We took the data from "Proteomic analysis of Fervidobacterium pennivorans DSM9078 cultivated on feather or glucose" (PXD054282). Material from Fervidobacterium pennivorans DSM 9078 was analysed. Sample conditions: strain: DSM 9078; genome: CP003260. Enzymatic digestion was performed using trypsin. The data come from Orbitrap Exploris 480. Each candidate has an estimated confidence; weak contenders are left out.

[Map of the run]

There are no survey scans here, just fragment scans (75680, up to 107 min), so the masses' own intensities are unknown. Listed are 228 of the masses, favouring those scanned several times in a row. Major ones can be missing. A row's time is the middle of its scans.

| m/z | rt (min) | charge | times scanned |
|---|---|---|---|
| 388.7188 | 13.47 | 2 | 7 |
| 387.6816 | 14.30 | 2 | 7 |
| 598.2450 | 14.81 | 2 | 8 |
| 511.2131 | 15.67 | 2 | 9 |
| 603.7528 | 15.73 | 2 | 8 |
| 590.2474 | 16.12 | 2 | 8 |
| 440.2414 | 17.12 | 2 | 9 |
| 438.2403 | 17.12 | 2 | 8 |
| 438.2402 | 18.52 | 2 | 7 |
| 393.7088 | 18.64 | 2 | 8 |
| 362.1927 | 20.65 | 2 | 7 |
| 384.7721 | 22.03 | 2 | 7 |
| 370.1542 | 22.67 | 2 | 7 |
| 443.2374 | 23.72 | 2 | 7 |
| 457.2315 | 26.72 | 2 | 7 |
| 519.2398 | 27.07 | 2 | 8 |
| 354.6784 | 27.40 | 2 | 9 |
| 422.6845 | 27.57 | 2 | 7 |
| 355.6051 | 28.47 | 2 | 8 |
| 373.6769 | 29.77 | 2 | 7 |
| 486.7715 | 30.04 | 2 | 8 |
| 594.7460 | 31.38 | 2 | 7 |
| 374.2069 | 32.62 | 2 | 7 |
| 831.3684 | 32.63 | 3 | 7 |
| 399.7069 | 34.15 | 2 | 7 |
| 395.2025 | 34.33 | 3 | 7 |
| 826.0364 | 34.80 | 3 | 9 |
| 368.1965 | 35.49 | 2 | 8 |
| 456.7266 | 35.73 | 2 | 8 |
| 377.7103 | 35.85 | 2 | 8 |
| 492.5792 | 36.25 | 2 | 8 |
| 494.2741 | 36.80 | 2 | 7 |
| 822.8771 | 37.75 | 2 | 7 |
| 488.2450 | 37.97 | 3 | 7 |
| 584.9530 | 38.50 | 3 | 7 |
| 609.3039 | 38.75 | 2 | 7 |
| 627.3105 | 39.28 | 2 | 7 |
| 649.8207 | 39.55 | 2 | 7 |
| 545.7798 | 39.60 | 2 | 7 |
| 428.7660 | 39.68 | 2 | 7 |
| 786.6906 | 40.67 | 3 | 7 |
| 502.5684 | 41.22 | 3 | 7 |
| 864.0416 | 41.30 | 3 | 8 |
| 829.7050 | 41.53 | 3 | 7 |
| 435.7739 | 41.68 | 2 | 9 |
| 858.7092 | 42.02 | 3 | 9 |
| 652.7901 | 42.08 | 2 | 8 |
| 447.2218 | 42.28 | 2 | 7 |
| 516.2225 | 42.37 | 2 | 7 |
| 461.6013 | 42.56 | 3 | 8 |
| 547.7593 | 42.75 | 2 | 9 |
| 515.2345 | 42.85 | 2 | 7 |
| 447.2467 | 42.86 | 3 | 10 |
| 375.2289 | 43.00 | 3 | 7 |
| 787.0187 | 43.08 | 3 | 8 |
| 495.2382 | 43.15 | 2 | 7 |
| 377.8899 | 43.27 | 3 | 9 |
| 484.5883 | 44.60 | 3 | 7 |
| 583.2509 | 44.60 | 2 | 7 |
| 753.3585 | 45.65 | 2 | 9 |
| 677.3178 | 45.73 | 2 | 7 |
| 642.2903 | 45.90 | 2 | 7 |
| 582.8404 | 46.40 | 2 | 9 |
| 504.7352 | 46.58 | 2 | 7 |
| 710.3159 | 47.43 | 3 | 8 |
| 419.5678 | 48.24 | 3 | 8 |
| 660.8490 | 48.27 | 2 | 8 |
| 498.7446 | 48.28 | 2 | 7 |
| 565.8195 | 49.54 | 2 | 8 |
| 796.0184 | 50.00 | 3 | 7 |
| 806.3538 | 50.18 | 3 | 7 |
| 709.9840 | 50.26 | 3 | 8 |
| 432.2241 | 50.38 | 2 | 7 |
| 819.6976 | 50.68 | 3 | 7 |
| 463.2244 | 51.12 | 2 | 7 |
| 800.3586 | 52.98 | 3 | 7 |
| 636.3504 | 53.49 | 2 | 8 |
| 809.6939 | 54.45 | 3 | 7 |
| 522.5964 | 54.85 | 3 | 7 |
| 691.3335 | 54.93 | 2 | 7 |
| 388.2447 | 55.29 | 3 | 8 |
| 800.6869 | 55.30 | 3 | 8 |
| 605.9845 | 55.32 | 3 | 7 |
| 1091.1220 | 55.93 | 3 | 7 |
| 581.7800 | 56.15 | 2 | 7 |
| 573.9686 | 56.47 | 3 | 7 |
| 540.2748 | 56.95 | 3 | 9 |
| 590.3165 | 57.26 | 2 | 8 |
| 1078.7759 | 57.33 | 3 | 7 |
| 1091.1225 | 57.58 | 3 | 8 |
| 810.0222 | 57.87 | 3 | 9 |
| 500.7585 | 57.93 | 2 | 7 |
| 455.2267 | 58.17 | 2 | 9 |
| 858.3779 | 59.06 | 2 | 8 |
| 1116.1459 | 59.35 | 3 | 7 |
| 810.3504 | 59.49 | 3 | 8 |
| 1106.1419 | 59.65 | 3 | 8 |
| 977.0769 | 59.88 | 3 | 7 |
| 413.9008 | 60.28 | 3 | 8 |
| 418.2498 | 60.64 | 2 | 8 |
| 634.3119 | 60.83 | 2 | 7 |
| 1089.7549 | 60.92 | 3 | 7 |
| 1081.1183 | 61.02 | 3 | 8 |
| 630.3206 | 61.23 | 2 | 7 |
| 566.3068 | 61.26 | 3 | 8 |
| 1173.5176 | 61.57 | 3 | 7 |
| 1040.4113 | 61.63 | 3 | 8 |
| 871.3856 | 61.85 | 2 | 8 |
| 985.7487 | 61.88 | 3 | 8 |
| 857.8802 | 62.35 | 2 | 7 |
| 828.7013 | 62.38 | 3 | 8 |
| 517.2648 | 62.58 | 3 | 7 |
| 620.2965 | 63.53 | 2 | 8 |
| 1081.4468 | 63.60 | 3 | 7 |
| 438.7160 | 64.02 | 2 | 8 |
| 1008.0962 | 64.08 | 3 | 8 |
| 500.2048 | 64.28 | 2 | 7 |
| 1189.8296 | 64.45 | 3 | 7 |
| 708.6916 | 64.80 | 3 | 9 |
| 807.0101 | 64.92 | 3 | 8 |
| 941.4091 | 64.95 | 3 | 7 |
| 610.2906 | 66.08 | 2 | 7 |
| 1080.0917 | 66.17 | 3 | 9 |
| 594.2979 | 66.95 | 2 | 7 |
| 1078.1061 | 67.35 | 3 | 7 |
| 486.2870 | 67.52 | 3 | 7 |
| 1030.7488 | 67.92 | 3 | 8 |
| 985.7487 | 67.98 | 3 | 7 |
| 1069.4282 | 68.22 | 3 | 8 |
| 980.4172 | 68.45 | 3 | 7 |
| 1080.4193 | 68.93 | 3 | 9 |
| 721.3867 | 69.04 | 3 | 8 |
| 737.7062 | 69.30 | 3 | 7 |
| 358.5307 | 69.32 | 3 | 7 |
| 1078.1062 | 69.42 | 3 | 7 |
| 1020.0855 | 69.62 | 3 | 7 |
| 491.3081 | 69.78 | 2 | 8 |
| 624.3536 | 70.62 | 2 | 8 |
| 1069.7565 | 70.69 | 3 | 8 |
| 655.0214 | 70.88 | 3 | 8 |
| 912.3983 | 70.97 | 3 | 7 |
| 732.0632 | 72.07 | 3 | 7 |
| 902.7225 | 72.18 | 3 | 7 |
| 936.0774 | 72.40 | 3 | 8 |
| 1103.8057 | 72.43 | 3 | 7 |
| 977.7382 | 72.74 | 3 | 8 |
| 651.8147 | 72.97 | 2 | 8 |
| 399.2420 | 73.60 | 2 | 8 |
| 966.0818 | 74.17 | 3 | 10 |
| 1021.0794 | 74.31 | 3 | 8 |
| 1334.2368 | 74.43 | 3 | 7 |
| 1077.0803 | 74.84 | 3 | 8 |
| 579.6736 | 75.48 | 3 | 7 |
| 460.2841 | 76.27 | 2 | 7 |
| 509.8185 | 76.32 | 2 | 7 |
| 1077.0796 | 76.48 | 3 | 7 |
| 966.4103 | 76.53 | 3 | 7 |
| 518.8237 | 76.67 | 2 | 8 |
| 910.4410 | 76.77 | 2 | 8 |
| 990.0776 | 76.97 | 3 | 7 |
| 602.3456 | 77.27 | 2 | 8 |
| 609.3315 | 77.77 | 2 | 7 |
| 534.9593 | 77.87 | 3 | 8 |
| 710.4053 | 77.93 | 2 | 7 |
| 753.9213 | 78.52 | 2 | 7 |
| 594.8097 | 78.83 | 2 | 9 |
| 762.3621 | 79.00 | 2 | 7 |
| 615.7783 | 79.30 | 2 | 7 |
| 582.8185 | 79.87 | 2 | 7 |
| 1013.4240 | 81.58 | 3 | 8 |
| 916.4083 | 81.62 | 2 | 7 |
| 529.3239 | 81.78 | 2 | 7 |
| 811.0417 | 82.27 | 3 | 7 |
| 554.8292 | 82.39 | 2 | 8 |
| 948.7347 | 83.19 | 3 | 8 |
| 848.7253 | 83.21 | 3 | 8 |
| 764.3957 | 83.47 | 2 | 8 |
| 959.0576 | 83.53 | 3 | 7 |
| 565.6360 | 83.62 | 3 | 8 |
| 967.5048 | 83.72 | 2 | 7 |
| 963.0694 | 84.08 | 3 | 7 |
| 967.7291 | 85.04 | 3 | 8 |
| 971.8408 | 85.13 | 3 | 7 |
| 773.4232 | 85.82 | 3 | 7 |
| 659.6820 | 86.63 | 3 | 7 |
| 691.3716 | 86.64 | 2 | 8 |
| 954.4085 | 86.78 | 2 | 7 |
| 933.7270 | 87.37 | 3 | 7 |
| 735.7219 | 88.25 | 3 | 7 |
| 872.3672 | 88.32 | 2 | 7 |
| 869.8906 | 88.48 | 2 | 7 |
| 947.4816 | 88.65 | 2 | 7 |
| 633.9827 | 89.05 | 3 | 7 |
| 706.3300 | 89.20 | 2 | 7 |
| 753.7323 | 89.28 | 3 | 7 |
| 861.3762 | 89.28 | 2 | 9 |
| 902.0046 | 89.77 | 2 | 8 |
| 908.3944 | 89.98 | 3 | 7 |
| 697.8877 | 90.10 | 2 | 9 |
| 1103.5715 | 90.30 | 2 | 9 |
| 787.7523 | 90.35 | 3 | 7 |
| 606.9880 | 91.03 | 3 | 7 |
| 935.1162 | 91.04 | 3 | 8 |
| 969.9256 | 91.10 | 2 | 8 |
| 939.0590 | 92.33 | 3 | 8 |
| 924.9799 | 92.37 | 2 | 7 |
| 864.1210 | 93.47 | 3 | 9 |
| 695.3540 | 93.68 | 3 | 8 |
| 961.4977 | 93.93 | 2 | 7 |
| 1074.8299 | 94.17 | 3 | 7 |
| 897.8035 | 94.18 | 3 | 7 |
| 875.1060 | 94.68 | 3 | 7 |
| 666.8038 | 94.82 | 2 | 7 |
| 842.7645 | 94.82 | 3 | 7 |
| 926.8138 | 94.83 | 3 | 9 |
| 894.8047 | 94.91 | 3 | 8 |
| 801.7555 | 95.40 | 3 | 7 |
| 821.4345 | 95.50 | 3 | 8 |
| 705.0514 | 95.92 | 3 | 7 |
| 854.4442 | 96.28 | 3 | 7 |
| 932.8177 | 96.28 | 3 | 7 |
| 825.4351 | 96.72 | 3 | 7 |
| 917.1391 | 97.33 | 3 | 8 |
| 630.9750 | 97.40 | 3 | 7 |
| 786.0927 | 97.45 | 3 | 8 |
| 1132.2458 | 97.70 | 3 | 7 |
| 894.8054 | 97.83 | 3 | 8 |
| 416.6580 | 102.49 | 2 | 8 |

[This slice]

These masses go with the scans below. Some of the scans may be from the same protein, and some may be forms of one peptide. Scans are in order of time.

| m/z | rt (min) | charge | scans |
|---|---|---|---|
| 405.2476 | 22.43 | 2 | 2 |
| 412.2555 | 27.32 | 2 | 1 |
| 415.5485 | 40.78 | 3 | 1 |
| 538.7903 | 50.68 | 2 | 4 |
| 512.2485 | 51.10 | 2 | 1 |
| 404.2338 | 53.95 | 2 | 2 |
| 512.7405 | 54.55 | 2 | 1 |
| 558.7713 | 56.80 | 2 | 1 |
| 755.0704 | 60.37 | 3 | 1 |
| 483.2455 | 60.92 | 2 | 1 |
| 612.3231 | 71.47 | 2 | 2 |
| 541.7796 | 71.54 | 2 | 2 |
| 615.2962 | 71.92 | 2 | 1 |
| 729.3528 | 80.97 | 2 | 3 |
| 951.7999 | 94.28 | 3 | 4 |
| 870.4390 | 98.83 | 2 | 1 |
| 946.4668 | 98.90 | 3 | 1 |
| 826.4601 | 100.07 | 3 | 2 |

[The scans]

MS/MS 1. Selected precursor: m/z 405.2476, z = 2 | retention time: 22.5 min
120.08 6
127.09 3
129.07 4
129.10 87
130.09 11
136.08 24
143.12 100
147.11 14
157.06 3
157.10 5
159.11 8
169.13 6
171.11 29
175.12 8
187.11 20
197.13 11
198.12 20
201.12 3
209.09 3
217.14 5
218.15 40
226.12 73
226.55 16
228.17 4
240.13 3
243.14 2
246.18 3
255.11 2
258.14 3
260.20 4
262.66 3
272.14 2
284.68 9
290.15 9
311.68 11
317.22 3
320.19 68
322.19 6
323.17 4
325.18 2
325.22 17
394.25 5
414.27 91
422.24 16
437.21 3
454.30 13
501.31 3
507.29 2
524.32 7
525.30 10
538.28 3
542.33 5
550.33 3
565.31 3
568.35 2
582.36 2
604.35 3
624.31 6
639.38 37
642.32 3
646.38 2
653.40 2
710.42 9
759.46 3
Annotation: {"129.10": "a2", "130.09": "y1-NH3", "147.11": "y1", "157.10": "b2", "260.20": "y2", "454.30": "y4", "582.36": "y6", "653.40": "y7", "710.42": "y8"}
First choice: VGAGAPPIK
Estimated confidence: very strong, 99%

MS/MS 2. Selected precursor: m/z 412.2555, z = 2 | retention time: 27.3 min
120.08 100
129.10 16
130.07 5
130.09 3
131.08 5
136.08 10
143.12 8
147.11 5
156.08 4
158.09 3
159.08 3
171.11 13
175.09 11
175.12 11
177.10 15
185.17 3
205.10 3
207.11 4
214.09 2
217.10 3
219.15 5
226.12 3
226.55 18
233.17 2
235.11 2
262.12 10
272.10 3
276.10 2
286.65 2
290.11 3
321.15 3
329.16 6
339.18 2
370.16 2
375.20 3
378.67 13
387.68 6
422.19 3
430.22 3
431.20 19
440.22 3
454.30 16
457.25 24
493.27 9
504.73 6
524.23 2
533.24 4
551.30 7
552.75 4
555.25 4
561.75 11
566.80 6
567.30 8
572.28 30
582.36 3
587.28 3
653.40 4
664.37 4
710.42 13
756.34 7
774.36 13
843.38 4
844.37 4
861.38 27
Annotation: {"129.10": "y1-H2O", "130.09": "y1-NH3", "143.12": "a2", "147.11": "y1", "171.11": "b2", "454.30": "y4", "582.36": "y6", "653.40": "y7", "710.42": "y8"}
First choice: IGAGAPPIK
Estimated confidence: strong, 90%

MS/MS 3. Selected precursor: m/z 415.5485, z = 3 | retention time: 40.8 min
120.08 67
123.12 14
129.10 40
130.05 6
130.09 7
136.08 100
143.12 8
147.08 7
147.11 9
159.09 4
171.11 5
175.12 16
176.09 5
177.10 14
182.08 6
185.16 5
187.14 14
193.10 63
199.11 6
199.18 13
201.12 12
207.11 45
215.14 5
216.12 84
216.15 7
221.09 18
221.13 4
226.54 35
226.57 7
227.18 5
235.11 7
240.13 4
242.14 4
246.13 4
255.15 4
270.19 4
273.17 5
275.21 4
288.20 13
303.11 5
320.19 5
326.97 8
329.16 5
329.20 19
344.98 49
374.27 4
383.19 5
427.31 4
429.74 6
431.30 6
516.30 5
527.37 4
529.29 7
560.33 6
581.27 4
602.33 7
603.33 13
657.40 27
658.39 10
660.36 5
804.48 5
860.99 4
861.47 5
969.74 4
Annotation: {"120.08": "immonium F", "129.10": "y1-H2O", "130.09": "y1-NH3", "136.08": "immonium Y", "147.11": "y1", "193.10": "a2", "221.09": "b2", "275.21": "y2", "320.19": "y6-H2O++", "329.20": "y6++", "374.27": "y3", "383.19": "internal-PEGV", "431.30": "y4", "560.33": "y5", "657.40": "y6", "804.48": "y7", "861.47": "y8"}
First choice: GYYGFPEGVKK
Estimated confidence: very strong, 99%

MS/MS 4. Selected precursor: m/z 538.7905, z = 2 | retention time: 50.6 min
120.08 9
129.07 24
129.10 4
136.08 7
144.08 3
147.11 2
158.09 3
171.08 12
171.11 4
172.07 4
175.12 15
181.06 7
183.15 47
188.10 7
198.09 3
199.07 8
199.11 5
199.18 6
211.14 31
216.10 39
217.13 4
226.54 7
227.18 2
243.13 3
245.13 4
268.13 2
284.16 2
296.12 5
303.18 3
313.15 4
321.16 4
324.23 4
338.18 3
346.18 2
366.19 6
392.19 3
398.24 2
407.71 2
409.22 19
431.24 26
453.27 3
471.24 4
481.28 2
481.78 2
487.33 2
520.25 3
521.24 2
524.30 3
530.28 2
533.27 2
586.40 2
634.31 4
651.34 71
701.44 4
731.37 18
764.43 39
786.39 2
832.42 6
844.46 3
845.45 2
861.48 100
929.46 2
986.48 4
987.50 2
Annotation: {"136.08": "immonium Y", "158.09": "y1-NH3", "175.12": "y1", "183.15": "internal-PL-CO", "188.10": "a2", "198.09": "b2-H2O", "199.07": "b2-NH3", "199.18": "internal-LI-CO", "211.14": "internal-PL", "216.10": "b2", "227.18": "internal-LI", "243.13": "internal-IE", "296.12": "b3-NH3", "313.15": "b3", "321.16": "y2-NH3", "324.23": "internal-PLI", "338.18": "y2", "392.19": "y3-NH3", "409.22": "y3", "431.24": "y7++", "453.27": "internal-PLIE", "520.25": "y4-H2O", "521.24": "y4-NH3", "530.28": "precursor-NH3++", "634.31": "y5-NH3", "651.34": "y5", "764.43": "y6", "844.46": "y7-NH3", "861.48": "y7"}
First choice: TNPLIEAYR
Estimated confidence: very strong, 99%

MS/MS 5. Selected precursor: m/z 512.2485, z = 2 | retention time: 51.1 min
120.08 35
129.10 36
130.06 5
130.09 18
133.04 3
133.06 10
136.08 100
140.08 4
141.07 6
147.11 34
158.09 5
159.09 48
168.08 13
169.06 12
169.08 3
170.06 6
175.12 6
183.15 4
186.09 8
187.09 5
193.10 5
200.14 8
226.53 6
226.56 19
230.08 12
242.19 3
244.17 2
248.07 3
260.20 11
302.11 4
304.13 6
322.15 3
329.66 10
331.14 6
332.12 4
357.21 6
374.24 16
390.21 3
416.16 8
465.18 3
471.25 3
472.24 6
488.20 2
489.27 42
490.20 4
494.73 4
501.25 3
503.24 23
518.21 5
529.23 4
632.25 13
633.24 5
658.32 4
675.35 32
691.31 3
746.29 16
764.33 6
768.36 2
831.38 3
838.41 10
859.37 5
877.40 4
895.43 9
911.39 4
Annotation: {"129.10": "y1-H2O", "130.09": "y1-NH3", "136.08": "immonium Y", "147.11": "y1", "158.09": "a2", "159.09": "immonium W", "168.08": "b2-H2O", "169.06": "b2-NH3", "186.09": "b2", "230.08": "internal-DN", "242.19": "y2-H2O", "260.20": "y2", "302.11": "internal-WD", "329.66": "y5-NH3++", "331.14": "b3-H2O", "332.12": "b3-NH3", "357.21": "y3-NH3", "374.24": "y3", "416.16": "internal-WDN", "465.18": "internal-YWD", "471.25": "y4-H2O", "472.24": "y4-NH3", "489.27": "y4", "503.24": "precursor-H2O++", "518.21": "b4-NH3", "632.25": "b5-H2O", "633.24": "b5-NH3", "658.32": "y5-NH3", "675.35": "y5", "746.29": "b6-H2O", "838.41": "y6", "859.37": "b7-H2O", "877.40": "b7", "895.43": "y7"}
First choice: QGYWDNLK
Estimated confidence: very strong, 99%

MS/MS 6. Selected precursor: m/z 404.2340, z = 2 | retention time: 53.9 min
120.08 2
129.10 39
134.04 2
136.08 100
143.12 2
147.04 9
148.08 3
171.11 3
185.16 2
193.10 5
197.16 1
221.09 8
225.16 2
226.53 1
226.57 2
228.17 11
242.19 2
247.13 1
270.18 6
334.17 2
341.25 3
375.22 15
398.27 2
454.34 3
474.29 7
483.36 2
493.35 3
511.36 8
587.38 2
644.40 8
Annotation: {"134.04": "y1", "136.08": "immonium Y", "143.12": "internal-GI-CO", "171.11": "internal-GI", "193.10": "a2", "221.09": "b2", "242.19": "internal-IK", "270.18": "internal-GIV", "334.17": "b3", "341.25": "internal-VIK", "375.22": "y3", "454.34": "internal-IVIK", "474.29": "y4", "587.38": "y5", "644.40": "y6"}
First choice: YGIVIKD
Estimated confidence: very strong, 98%

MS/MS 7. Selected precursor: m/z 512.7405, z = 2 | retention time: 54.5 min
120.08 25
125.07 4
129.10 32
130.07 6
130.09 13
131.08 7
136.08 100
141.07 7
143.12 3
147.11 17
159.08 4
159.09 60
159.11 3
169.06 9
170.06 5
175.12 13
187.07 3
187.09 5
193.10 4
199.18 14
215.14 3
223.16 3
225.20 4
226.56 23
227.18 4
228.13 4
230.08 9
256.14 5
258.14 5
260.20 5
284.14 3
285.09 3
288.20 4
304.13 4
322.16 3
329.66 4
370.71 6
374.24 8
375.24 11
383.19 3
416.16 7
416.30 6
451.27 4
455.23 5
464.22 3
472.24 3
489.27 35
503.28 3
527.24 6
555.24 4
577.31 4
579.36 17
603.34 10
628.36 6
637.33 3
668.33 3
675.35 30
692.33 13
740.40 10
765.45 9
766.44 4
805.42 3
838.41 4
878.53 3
Annotation: {"129.10": "y1-H2O", "130.09": "y1-NH3", "136.08": "immonium Y", "147.11": "y1", "159.08": "a2", "159.09": "immonium W", "169.06": "b2-H2O", "187.07": "b2", "228.13": "internal-NL", "230.08": "internal-DN", "260.20": "y2", "329.66": "y5-NH3++", "374.24": "y3", "416.16": "internal-WDN", "472.24": "y4-NH3", "489.27": "y4", "675.35": "y5", "838.41": "y6"}
First choice: EGYWDNLK
Estimated confidence: very strong, 99%

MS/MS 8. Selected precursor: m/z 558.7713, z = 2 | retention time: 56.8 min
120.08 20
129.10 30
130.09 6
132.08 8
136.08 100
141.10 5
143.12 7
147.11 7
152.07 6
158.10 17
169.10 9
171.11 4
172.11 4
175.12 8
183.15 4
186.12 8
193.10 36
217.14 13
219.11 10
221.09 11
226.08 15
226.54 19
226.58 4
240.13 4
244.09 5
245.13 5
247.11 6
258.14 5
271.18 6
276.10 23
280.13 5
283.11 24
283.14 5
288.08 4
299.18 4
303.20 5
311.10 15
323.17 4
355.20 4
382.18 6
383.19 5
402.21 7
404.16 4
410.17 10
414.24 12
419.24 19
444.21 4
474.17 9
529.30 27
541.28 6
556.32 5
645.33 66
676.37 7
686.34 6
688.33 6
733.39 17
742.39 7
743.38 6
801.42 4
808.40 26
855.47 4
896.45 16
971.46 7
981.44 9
Compared with scan 3, the neutral mass is about 128.10 Da lighter. Shared peaks include that scan's b2 and y1. Shifted by that mass: that scan's y4 to 303.20 (y3 here), y6 to 529.30 (y5 here), y7 to 676.37 (y6 here), y8 to 733.39 (y7 here).
Annotation: {"120.08": "immonium F", "129.10": "y1-H2O", "130.09": "y1-NH3", "136.08": "immonium Y", "147.11": "y1", "193.10": "a2", "221.09": "b2", "303.20": "y3", "383.19": "internal-PEGV", "414.24": "y4-H2O", "529.30": "y5", "676.37": "y6", "733.39": "y7", "896.45": "y8"}
First choice: GYYGFPEGVK
Estimated confidence: very strong, 99%

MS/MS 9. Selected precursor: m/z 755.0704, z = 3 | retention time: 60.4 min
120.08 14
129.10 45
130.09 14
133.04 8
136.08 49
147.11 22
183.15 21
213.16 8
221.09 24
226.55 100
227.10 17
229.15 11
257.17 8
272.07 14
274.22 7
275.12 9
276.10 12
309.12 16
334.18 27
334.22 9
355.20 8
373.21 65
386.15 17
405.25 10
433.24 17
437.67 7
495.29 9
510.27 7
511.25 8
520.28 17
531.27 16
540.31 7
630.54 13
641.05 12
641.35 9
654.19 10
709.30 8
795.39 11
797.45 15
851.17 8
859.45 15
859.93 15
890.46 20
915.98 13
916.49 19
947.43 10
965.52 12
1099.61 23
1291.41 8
Annotation: {"120.08": "immonium F", "129.10": "y1-H2O", "130.09": "y1-NH3", "136.08": "immonium Y", "147.11": "y1", "221.09": "b2", "334.18": "b3", "355.20": "y3-H2O", "373.21": "y3", "405.25": "a4", "433.24": "b4", "520.28": "y4", "795.39": "y14++", "859.45": "y15++", "890.46": "y8", "915.98": "y16++", "965.52": "y17++"}
First choice: YGIVIKDEVNNKDAALFPEK
Estimated confidence: strong, 90%

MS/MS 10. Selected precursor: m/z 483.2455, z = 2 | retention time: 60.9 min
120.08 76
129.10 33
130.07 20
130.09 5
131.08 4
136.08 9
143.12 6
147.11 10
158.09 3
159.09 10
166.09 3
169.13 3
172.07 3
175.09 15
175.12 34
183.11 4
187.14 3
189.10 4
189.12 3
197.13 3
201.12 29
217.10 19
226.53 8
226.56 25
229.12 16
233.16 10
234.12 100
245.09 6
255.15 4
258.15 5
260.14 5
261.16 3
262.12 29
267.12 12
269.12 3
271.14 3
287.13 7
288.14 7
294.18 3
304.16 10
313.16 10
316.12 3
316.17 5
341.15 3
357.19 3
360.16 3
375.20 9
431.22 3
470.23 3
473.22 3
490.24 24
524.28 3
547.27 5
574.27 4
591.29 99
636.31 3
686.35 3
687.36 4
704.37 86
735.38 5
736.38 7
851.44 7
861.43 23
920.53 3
Annotation: {"120.08": "immonium F", "158.09": "y1-NH3", "159.09": "immonium W", "175.12": "y1", "233.16": "internal-FI-CO", "234.12": "a2", "245.09": "b2-NH3", "260.14": "internal-TW-CO", "261.16": "internal-FI", "262.12": "b2", "287.13": "y2-NH3", "288.14": "internal-TW", "304.16": "y2", "357.19": "b3-H2O", "375.20": "b3", "490.24": "y3", "574.27": "y4-NH3", "591.29": "y4", "704.37": "y5", "851.44": "y6"}
First choice: NFITWER
Estimated confidence: very strong, 99%

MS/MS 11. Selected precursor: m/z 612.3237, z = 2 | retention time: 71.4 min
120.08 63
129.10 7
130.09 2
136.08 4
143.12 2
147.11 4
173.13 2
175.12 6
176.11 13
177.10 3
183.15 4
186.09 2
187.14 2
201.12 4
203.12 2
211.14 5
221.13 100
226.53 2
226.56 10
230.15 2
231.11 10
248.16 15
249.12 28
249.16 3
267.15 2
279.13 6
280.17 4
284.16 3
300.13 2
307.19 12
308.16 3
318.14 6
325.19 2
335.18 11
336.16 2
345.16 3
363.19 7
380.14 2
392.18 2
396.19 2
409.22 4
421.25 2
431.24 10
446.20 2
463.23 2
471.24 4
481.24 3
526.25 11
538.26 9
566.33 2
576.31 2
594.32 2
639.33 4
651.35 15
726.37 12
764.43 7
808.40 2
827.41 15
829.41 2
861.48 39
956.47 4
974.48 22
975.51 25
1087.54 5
Relative to scan 4, this peptide measures about 147.07 Da heavier. Recurring here: that scan's y1, y3, y5, y6, y7 and y7++.
Annotation: {"120.08": "immonium F", "136.08": "immonium Y", "175.12": "y1", "183.15": "internal-PL-CO", "211.14": "internal-PL", "221.13": "a2", "231.11": "b2-H2O", "249.12": "b2", "325.19": "internal-NPL", "345.16": "b3-H2O", "409.22": "y3", "431.24": "y7++", "538.26": "y4", "651.35": "y5", "764.43": "y6", "861.48": "y7"}
First choice: FTNPLIEAYR
Estimated confidence: very strong, 99%

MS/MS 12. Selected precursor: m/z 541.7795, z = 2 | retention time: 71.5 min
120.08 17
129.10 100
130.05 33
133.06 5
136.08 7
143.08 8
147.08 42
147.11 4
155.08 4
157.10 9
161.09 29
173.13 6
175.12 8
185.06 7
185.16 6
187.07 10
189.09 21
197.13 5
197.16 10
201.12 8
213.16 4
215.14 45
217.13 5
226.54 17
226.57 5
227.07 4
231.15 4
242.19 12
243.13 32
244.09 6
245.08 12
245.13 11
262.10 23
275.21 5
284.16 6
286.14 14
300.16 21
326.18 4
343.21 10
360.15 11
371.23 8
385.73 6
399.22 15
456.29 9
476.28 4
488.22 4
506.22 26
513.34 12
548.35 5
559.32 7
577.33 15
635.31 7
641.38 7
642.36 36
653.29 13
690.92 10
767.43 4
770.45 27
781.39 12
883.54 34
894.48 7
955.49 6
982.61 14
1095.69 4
Annotation: {"120.08": "immonium F", "130.05": "y1-NH3", "147.08": "y1", "161.09": "a2", "189.09": "b2", "244.09": "y2-H2O", "245.08": "y2-NH3", "262.10": "y2", "284.16": "b3-H2O", "360.15": "internal-PFD", "476.28": "internal-SIKF", "488.22": "y4-H2O", "506.22": "y4", "559.32": "b5-H2O", "577.33": "b5", "653.29": "y5", "781.39": "y6", "894.48": "y7"}
First choice: TSIKFPFDQ
Estimated confidence: very strong, 99%

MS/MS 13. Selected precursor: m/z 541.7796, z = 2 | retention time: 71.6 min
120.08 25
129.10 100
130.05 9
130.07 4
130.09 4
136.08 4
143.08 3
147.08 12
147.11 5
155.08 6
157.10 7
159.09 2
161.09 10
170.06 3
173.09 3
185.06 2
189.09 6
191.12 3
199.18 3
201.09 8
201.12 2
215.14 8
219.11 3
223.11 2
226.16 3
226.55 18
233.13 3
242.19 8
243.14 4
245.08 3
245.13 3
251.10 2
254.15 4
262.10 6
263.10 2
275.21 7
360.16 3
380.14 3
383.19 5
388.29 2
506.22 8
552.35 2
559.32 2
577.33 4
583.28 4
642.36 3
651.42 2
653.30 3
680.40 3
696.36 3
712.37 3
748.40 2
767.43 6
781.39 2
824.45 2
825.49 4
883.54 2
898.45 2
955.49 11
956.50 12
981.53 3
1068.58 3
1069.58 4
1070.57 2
The same precursor as scan 12 and at about the same time. Recurring here: that scan's b2, b5, y1, y2, y4, y5 and y6.
Annotation: {"120.08": "immonium F", "130.05": "y1-NH3", "147.08": "y1", "161.09": "a2", "189.09": "b2", "245.08": "y2-NH3", "262.10": "y2", "360.16": "internal-PFD", "506.22": "y4", "559.32": "b5-H2O", "577.33": "b5", "653.30": "y5", "781.39": "y6"}
First choice: TSIKFPFDQ
Estimated confidence: very strong, 99%

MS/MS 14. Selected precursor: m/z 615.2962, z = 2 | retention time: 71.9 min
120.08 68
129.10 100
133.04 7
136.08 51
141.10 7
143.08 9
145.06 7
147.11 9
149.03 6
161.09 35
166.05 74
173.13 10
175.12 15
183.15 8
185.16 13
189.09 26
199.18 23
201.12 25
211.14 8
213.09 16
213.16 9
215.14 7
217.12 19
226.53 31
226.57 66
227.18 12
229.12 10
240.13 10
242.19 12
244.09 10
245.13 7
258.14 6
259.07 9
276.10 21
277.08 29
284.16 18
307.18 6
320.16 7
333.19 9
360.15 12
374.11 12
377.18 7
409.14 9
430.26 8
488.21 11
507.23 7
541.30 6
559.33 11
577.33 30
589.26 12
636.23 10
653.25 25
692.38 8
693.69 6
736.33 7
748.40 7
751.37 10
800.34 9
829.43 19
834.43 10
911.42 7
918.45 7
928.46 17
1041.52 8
Against scan 13, the neutral mass is about 147.03 Da heavier. Recurring here: that scan's b2 and b5. Moved by the same mass: that scan's y2 to 409.14 (y3 here), y4 to 653.25 (y5 here), y5 to 800.34 (y6 here).
Annotation: {"120.08": "immonium F", "161.09": "a2", "166.05": "y1", "189.09": "b2", "276.10": "y2-H2O", "277.08": "y2-NH3", "284.16": "b3-H2O", "360.15": "internal-PFD", "409.14": "y3", "430.26": "b4", "488.21": "internal-PFDQ", "559.33": "b5-H2O", "577.33": "b5", "589.26": "y5-CH4SO", "636.23": "y5-NH3", "653.25": "y5", "736.33": "y6-CH4SO", "800.34": "y6", "1041.52": "y8"}
First choice: TSIKFPFDQM(ox)
Estimated confidence: very strong, 99%

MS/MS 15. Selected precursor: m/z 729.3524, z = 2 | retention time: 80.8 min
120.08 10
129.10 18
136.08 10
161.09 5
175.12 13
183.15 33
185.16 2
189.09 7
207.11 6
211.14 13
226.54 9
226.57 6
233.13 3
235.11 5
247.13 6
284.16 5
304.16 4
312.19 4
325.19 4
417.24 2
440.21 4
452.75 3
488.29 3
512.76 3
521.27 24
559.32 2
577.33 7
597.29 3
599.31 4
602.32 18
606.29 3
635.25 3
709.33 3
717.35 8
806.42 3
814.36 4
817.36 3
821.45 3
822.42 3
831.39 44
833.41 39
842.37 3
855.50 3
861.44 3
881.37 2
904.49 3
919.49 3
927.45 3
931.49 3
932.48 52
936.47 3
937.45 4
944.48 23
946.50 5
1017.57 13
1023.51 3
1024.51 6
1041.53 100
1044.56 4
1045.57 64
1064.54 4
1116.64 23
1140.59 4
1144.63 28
Relative to scan 14, the neutral mass is about 228.11 Da heavier. Recurring here: that scan's b2 and b5. Shifted by that mass: that scan's y5 to 881.37 (y7 here).
Annotation: {"120.08": "immonium F", "161.09": "a2", "189.09": "b2", "247.13": "y2", "284.16": "b3-H2O", "559.32": "b5-H2O", "577.33": "b5", "597.29": "b10-H2O++", "606.29": "b10++", "821.45": "b7", "881.37": "y7", "1064.54": "b9"}
First choice: TSIKFPFDQM(ox)LD
Estimated confidence: strong, 85%

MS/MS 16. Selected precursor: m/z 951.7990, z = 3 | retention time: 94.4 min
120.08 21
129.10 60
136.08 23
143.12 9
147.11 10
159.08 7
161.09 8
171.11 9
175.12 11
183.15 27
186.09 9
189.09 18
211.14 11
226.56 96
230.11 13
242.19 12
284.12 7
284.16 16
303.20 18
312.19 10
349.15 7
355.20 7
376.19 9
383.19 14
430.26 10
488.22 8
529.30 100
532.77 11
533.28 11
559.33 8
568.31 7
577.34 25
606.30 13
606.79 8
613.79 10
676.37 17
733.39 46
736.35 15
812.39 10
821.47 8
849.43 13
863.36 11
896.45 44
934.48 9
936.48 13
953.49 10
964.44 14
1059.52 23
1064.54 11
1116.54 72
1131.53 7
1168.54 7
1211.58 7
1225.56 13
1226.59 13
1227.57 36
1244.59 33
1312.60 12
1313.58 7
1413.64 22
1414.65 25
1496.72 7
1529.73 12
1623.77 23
Relative to scan 15, this peptide measures about 1395.68 Da heavier. Recurring here: scan 15's b2, b5, b7, b9 and b10++.
Annotation: {"120.08": "immonium F", "129.10": "y1-H2O", "136.08": "immonium Y", "143.12": "internal-GI-CO", "147.11": "y1", "161.09": "a2", "171.11": "internal-GI", "186.09": "internal-QG", "189.09": "b2", "242.19": "internal-IK", "284.12": "internal-PEG", "284.16": "b3-H2O", "303.20": "y3", "383.19": "internal-PEGV", "430.26": "b4", "488.22": "internal-PFDQ", "529.30": "y5", "532.77": "b9++", "533.28": "b9++ isotope", "559.33": "b5-H2O", "577.34": "b5", "606.30": "b10++", "613.79": "y11-H2O++", "676.37": "y6", "733.39": "y7", "821.47": "b7", "896.45": "y8", "936.48": "b8", "1059.52": "y9", "1064.54": "b9", "1116.54": "y10", "1211.58": "b10", "1226.59": "y11-H2O", "1227.57": "y11-NH3", "1244.59": "y11", "1496.72": "b13", "1529.73": "y14"}
First choice: TSIKFPFDQM(ox)LDGIQGYYGFPEGVK
Estimated confidence: very strong, 99%

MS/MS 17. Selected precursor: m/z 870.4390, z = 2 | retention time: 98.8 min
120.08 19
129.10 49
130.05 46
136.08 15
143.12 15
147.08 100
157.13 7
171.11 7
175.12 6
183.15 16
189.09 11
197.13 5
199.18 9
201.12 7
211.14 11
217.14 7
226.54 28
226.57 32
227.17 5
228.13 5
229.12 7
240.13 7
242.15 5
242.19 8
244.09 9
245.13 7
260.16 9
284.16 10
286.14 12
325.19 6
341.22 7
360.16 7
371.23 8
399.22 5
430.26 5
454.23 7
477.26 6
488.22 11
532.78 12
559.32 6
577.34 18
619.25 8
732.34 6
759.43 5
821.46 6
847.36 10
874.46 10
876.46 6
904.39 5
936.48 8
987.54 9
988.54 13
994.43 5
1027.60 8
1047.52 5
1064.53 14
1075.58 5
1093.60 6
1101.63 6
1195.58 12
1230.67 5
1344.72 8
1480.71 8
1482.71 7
Against scan 13, this peptide measures about 657.32 Da heavier. The peaks in common include scan 13's b2, b5 and y1.
Annotation: {"120.08": "immonium F", "130.05": "y1-NH3", "147.08": "y1", "189.09": "b2", "242.15": "y2-H2O", "260.16": "y2", "284.16": "b3-H2O", "286.14": "internal-LDG", "360.16": "internal-PFD", "399.22": "internal-LDGI", "430.26": "b4", "488.22": "internal-PFDQ", "532.78": "b9++", "559.32": "b5-H2O", "577.34": "b5", "619.25": "internal-PFDQM", "732.34": "b13-NH3++", "821.46": "b7", "936.48": "b8", "1047.52": "b9-NH3", "1064.53": "b9", "1195.58": "b10", "1480.71": "b13"}
First choice: TSIKFPFDQMLDGIQ
Estimated confidence: very strong, 99%

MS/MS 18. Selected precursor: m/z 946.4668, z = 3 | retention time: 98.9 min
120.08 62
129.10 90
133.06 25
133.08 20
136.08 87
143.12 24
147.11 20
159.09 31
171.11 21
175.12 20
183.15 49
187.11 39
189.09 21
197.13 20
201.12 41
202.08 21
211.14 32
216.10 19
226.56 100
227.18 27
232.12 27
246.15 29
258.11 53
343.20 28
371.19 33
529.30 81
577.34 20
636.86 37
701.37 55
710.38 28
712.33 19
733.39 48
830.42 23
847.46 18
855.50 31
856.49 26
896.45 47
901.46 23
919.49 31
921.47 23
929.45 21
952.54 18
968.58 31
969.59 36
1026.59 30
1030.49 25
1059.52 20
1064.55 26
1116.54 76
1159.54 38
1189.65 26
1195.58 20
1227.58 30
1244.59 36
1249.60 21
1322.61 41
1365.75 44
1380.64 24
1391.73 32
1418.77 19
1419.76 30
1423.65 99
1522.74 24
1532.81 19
Against scan 16, the neutral mass is about 16.00 Da lighter. Shared peaks include that scan's b9, y1, y5, y7, y8, y9, y10 and y11. Shifted by that mass: scan 16's b10 to 1195.58.
Annotation: {"120.08": "immonium F", "129.10": "y1-H2O", "136.08": "immonium Y", "147.11": "y1", "189.09": "b2", "529.30": "y5", "577.34": "b5", "733.39": "y7", "896.45": "y8", "1059.52": "y9", "1064.55": "b9", "1116.54": "y10", "1195.58": "b10", "1227.58": "y11-NH3", "1244.59": "y11"}
First choice: TSIKFPFDQMLDGIQGYYGFPEGVK
Estimated confidence: strong, 90%

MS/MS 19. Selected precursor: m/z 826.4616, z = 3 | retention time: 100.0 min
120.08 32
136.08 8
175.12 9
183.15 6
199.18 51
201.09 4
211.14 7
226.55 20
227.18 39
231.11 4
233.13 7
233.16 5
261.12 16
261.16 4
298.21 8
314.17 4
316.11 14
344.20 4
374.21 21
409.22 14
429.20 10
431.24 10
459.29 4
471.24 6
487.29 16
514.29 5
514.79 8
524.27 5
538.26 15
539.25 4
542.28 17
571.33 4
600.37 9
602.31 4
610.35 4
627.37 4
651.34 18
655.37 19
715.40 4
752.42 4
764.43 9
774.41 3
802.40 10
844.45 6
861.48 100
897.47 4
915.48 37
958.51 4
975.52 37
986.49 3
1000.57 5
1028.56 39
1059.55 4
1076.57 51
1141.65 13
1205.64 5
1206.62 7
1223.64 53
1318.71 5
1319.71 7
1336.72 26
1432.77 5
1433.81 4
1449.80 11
Relative to scan 11, the neutral mass is about 1253.73 Da heavier. Recurring here: that scan's y1, y3, y4, y5, y6, y7 and y7++.
Annotation: {"120.08": "immonium F", "136.08": "immonium Y", "175.12": "y1", "183.15": "internal-LP-CO", "199.18": "a2", "201.09": "internal-AE", "211.14": "internal-LP", "227.18": "b2", "233.16": "internal-LF-CO", "261.12": "y4-NH3++", "261.16": "internal-LF", "298.21": "b3", "314.17": "internal-LAE", "316.11": "internal-AED", "374.21": "y6-NH3++", "409.22": "y3", "429.20": "internal-LAED", "431.24": "y7++", "487.29": "internal-LPYI", "514.29": "a5", "524.27": "b5-H2O", "538.26": "y4", "542.28": "b5", "600.37": "internal-PYIIL", "627.37": "a6", "651.34": "y5", "655.37": "b6", "752.42": "b7", "764.43": "y6", "844.45": "y7-NH3", "861.48": "y7", "897.47": "b8-H2O", "915.48": "b8", "975.52": "y8", "1000.57": "a9", "1028.56": "b9", "1059.55": "y9-NH3", "1076.57": "y9", "1141.65": "b10", "1206.62": "y10-NH3", "1223.64": "y10", "1318.71": "y11-H2O", "1319.71": "y11-H2O isotope", "1336.72": "y11", "1449.80": "y12"}
First choice: ILAEDLPYIILFTNPLIEAYR
Estimated confidence: very strong, 99%

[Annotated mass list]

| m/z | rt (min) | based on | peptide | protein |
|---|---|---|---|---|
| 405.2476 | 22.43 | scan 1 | VGAGAPPIK | a variant or close relative of Glycosylase (H9UE85) |
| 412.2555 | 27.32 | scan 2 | IGAGAPPIK | Glycosylase (H9UE85) |
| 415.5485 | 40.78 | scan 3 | GYYGFPEGVKK | ABC-type dipeptide transport system, periplasmic component (H9UDD8) |
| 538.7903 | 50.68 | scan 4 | TNPLIEAYR | ABC-type dipeptide transport system, periplasmic component (H9UDD8) |
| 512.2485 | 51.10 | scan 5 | QGYWDNLK | Glycosylase (H9UE85) |
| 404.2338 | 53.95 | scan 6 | YGIVIKD | Glycosylase (H9UE85) |
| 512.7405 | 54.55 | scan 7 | EGYWDNLK | Glycosylase (H9UE85) (or a close relative) |
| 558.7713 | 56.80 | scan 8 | GYYGFPEGVK | ABC-type dipeptide transport system, periplasmic component (H9UDD8) |
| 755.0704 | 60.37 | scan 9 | YGIVIKDEVNNKDAALFPEK | Glycosylase (H9UE85) |
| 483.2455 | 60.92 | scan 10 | NFITWER | Glycosylase (H9UE85) |
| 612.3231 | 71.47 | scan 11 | FTNPLIEAYR | ABC-type dipeptide transport system, periplasmic component (H9UDD8) |
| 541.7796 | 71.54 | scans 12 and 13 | TSIKFPFDQ | ABC-type dipeptide transport system, periplasmic component (H9UDD8) |
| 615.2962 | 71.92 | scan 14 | TSIKFPFDQM(ox) | ABC-type dipeptide transport system, periplasmic component (H9UDD8) |
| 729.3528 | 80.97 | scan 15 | TSIKFPFDQM(ox)LD | ABC-type dipeptide transport system, periplasmic component (H9UDD8) |
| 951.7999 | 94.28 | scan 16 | TSIKFPFDQM(ox)LDGIQGYYGFPEGVK | ABC-type dipeptide transport system, periplasmic component (H9UDD8) |
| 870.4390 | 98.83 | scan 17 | TSIKFPFDQMLDGIQ | ABC-type dipeptide transport system, periplasmic component (H9UDD8) |
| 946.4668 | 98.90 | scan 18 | TSIKFPFDQMLDGIQGYYGFPEGVK | ABC-type dipeptide transport system, periplasmic component (H9UDD8) |
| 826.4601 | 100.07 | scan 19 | ILAEDLPYIILFTNPLIEAYR | ABC-type dipeptide transport system, periplasmic component (H9UDD8) |

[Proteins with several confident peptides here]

- Scans 1, 2, 5, 6, 7, 9 and 10: 7 peptides of Glycosylase (Ferpe_1775, H9UE85) or of its close relatives.
- Scans 3, 4, 8, 11, 12, 13, 14, 15, 16, 17, 18 and 19: 10 peptides of ABC-type dipeptide transport system, periplasmic component (Ferpe_1462, H9UDD8). These scans cover residues 556-602 of its 604 residues.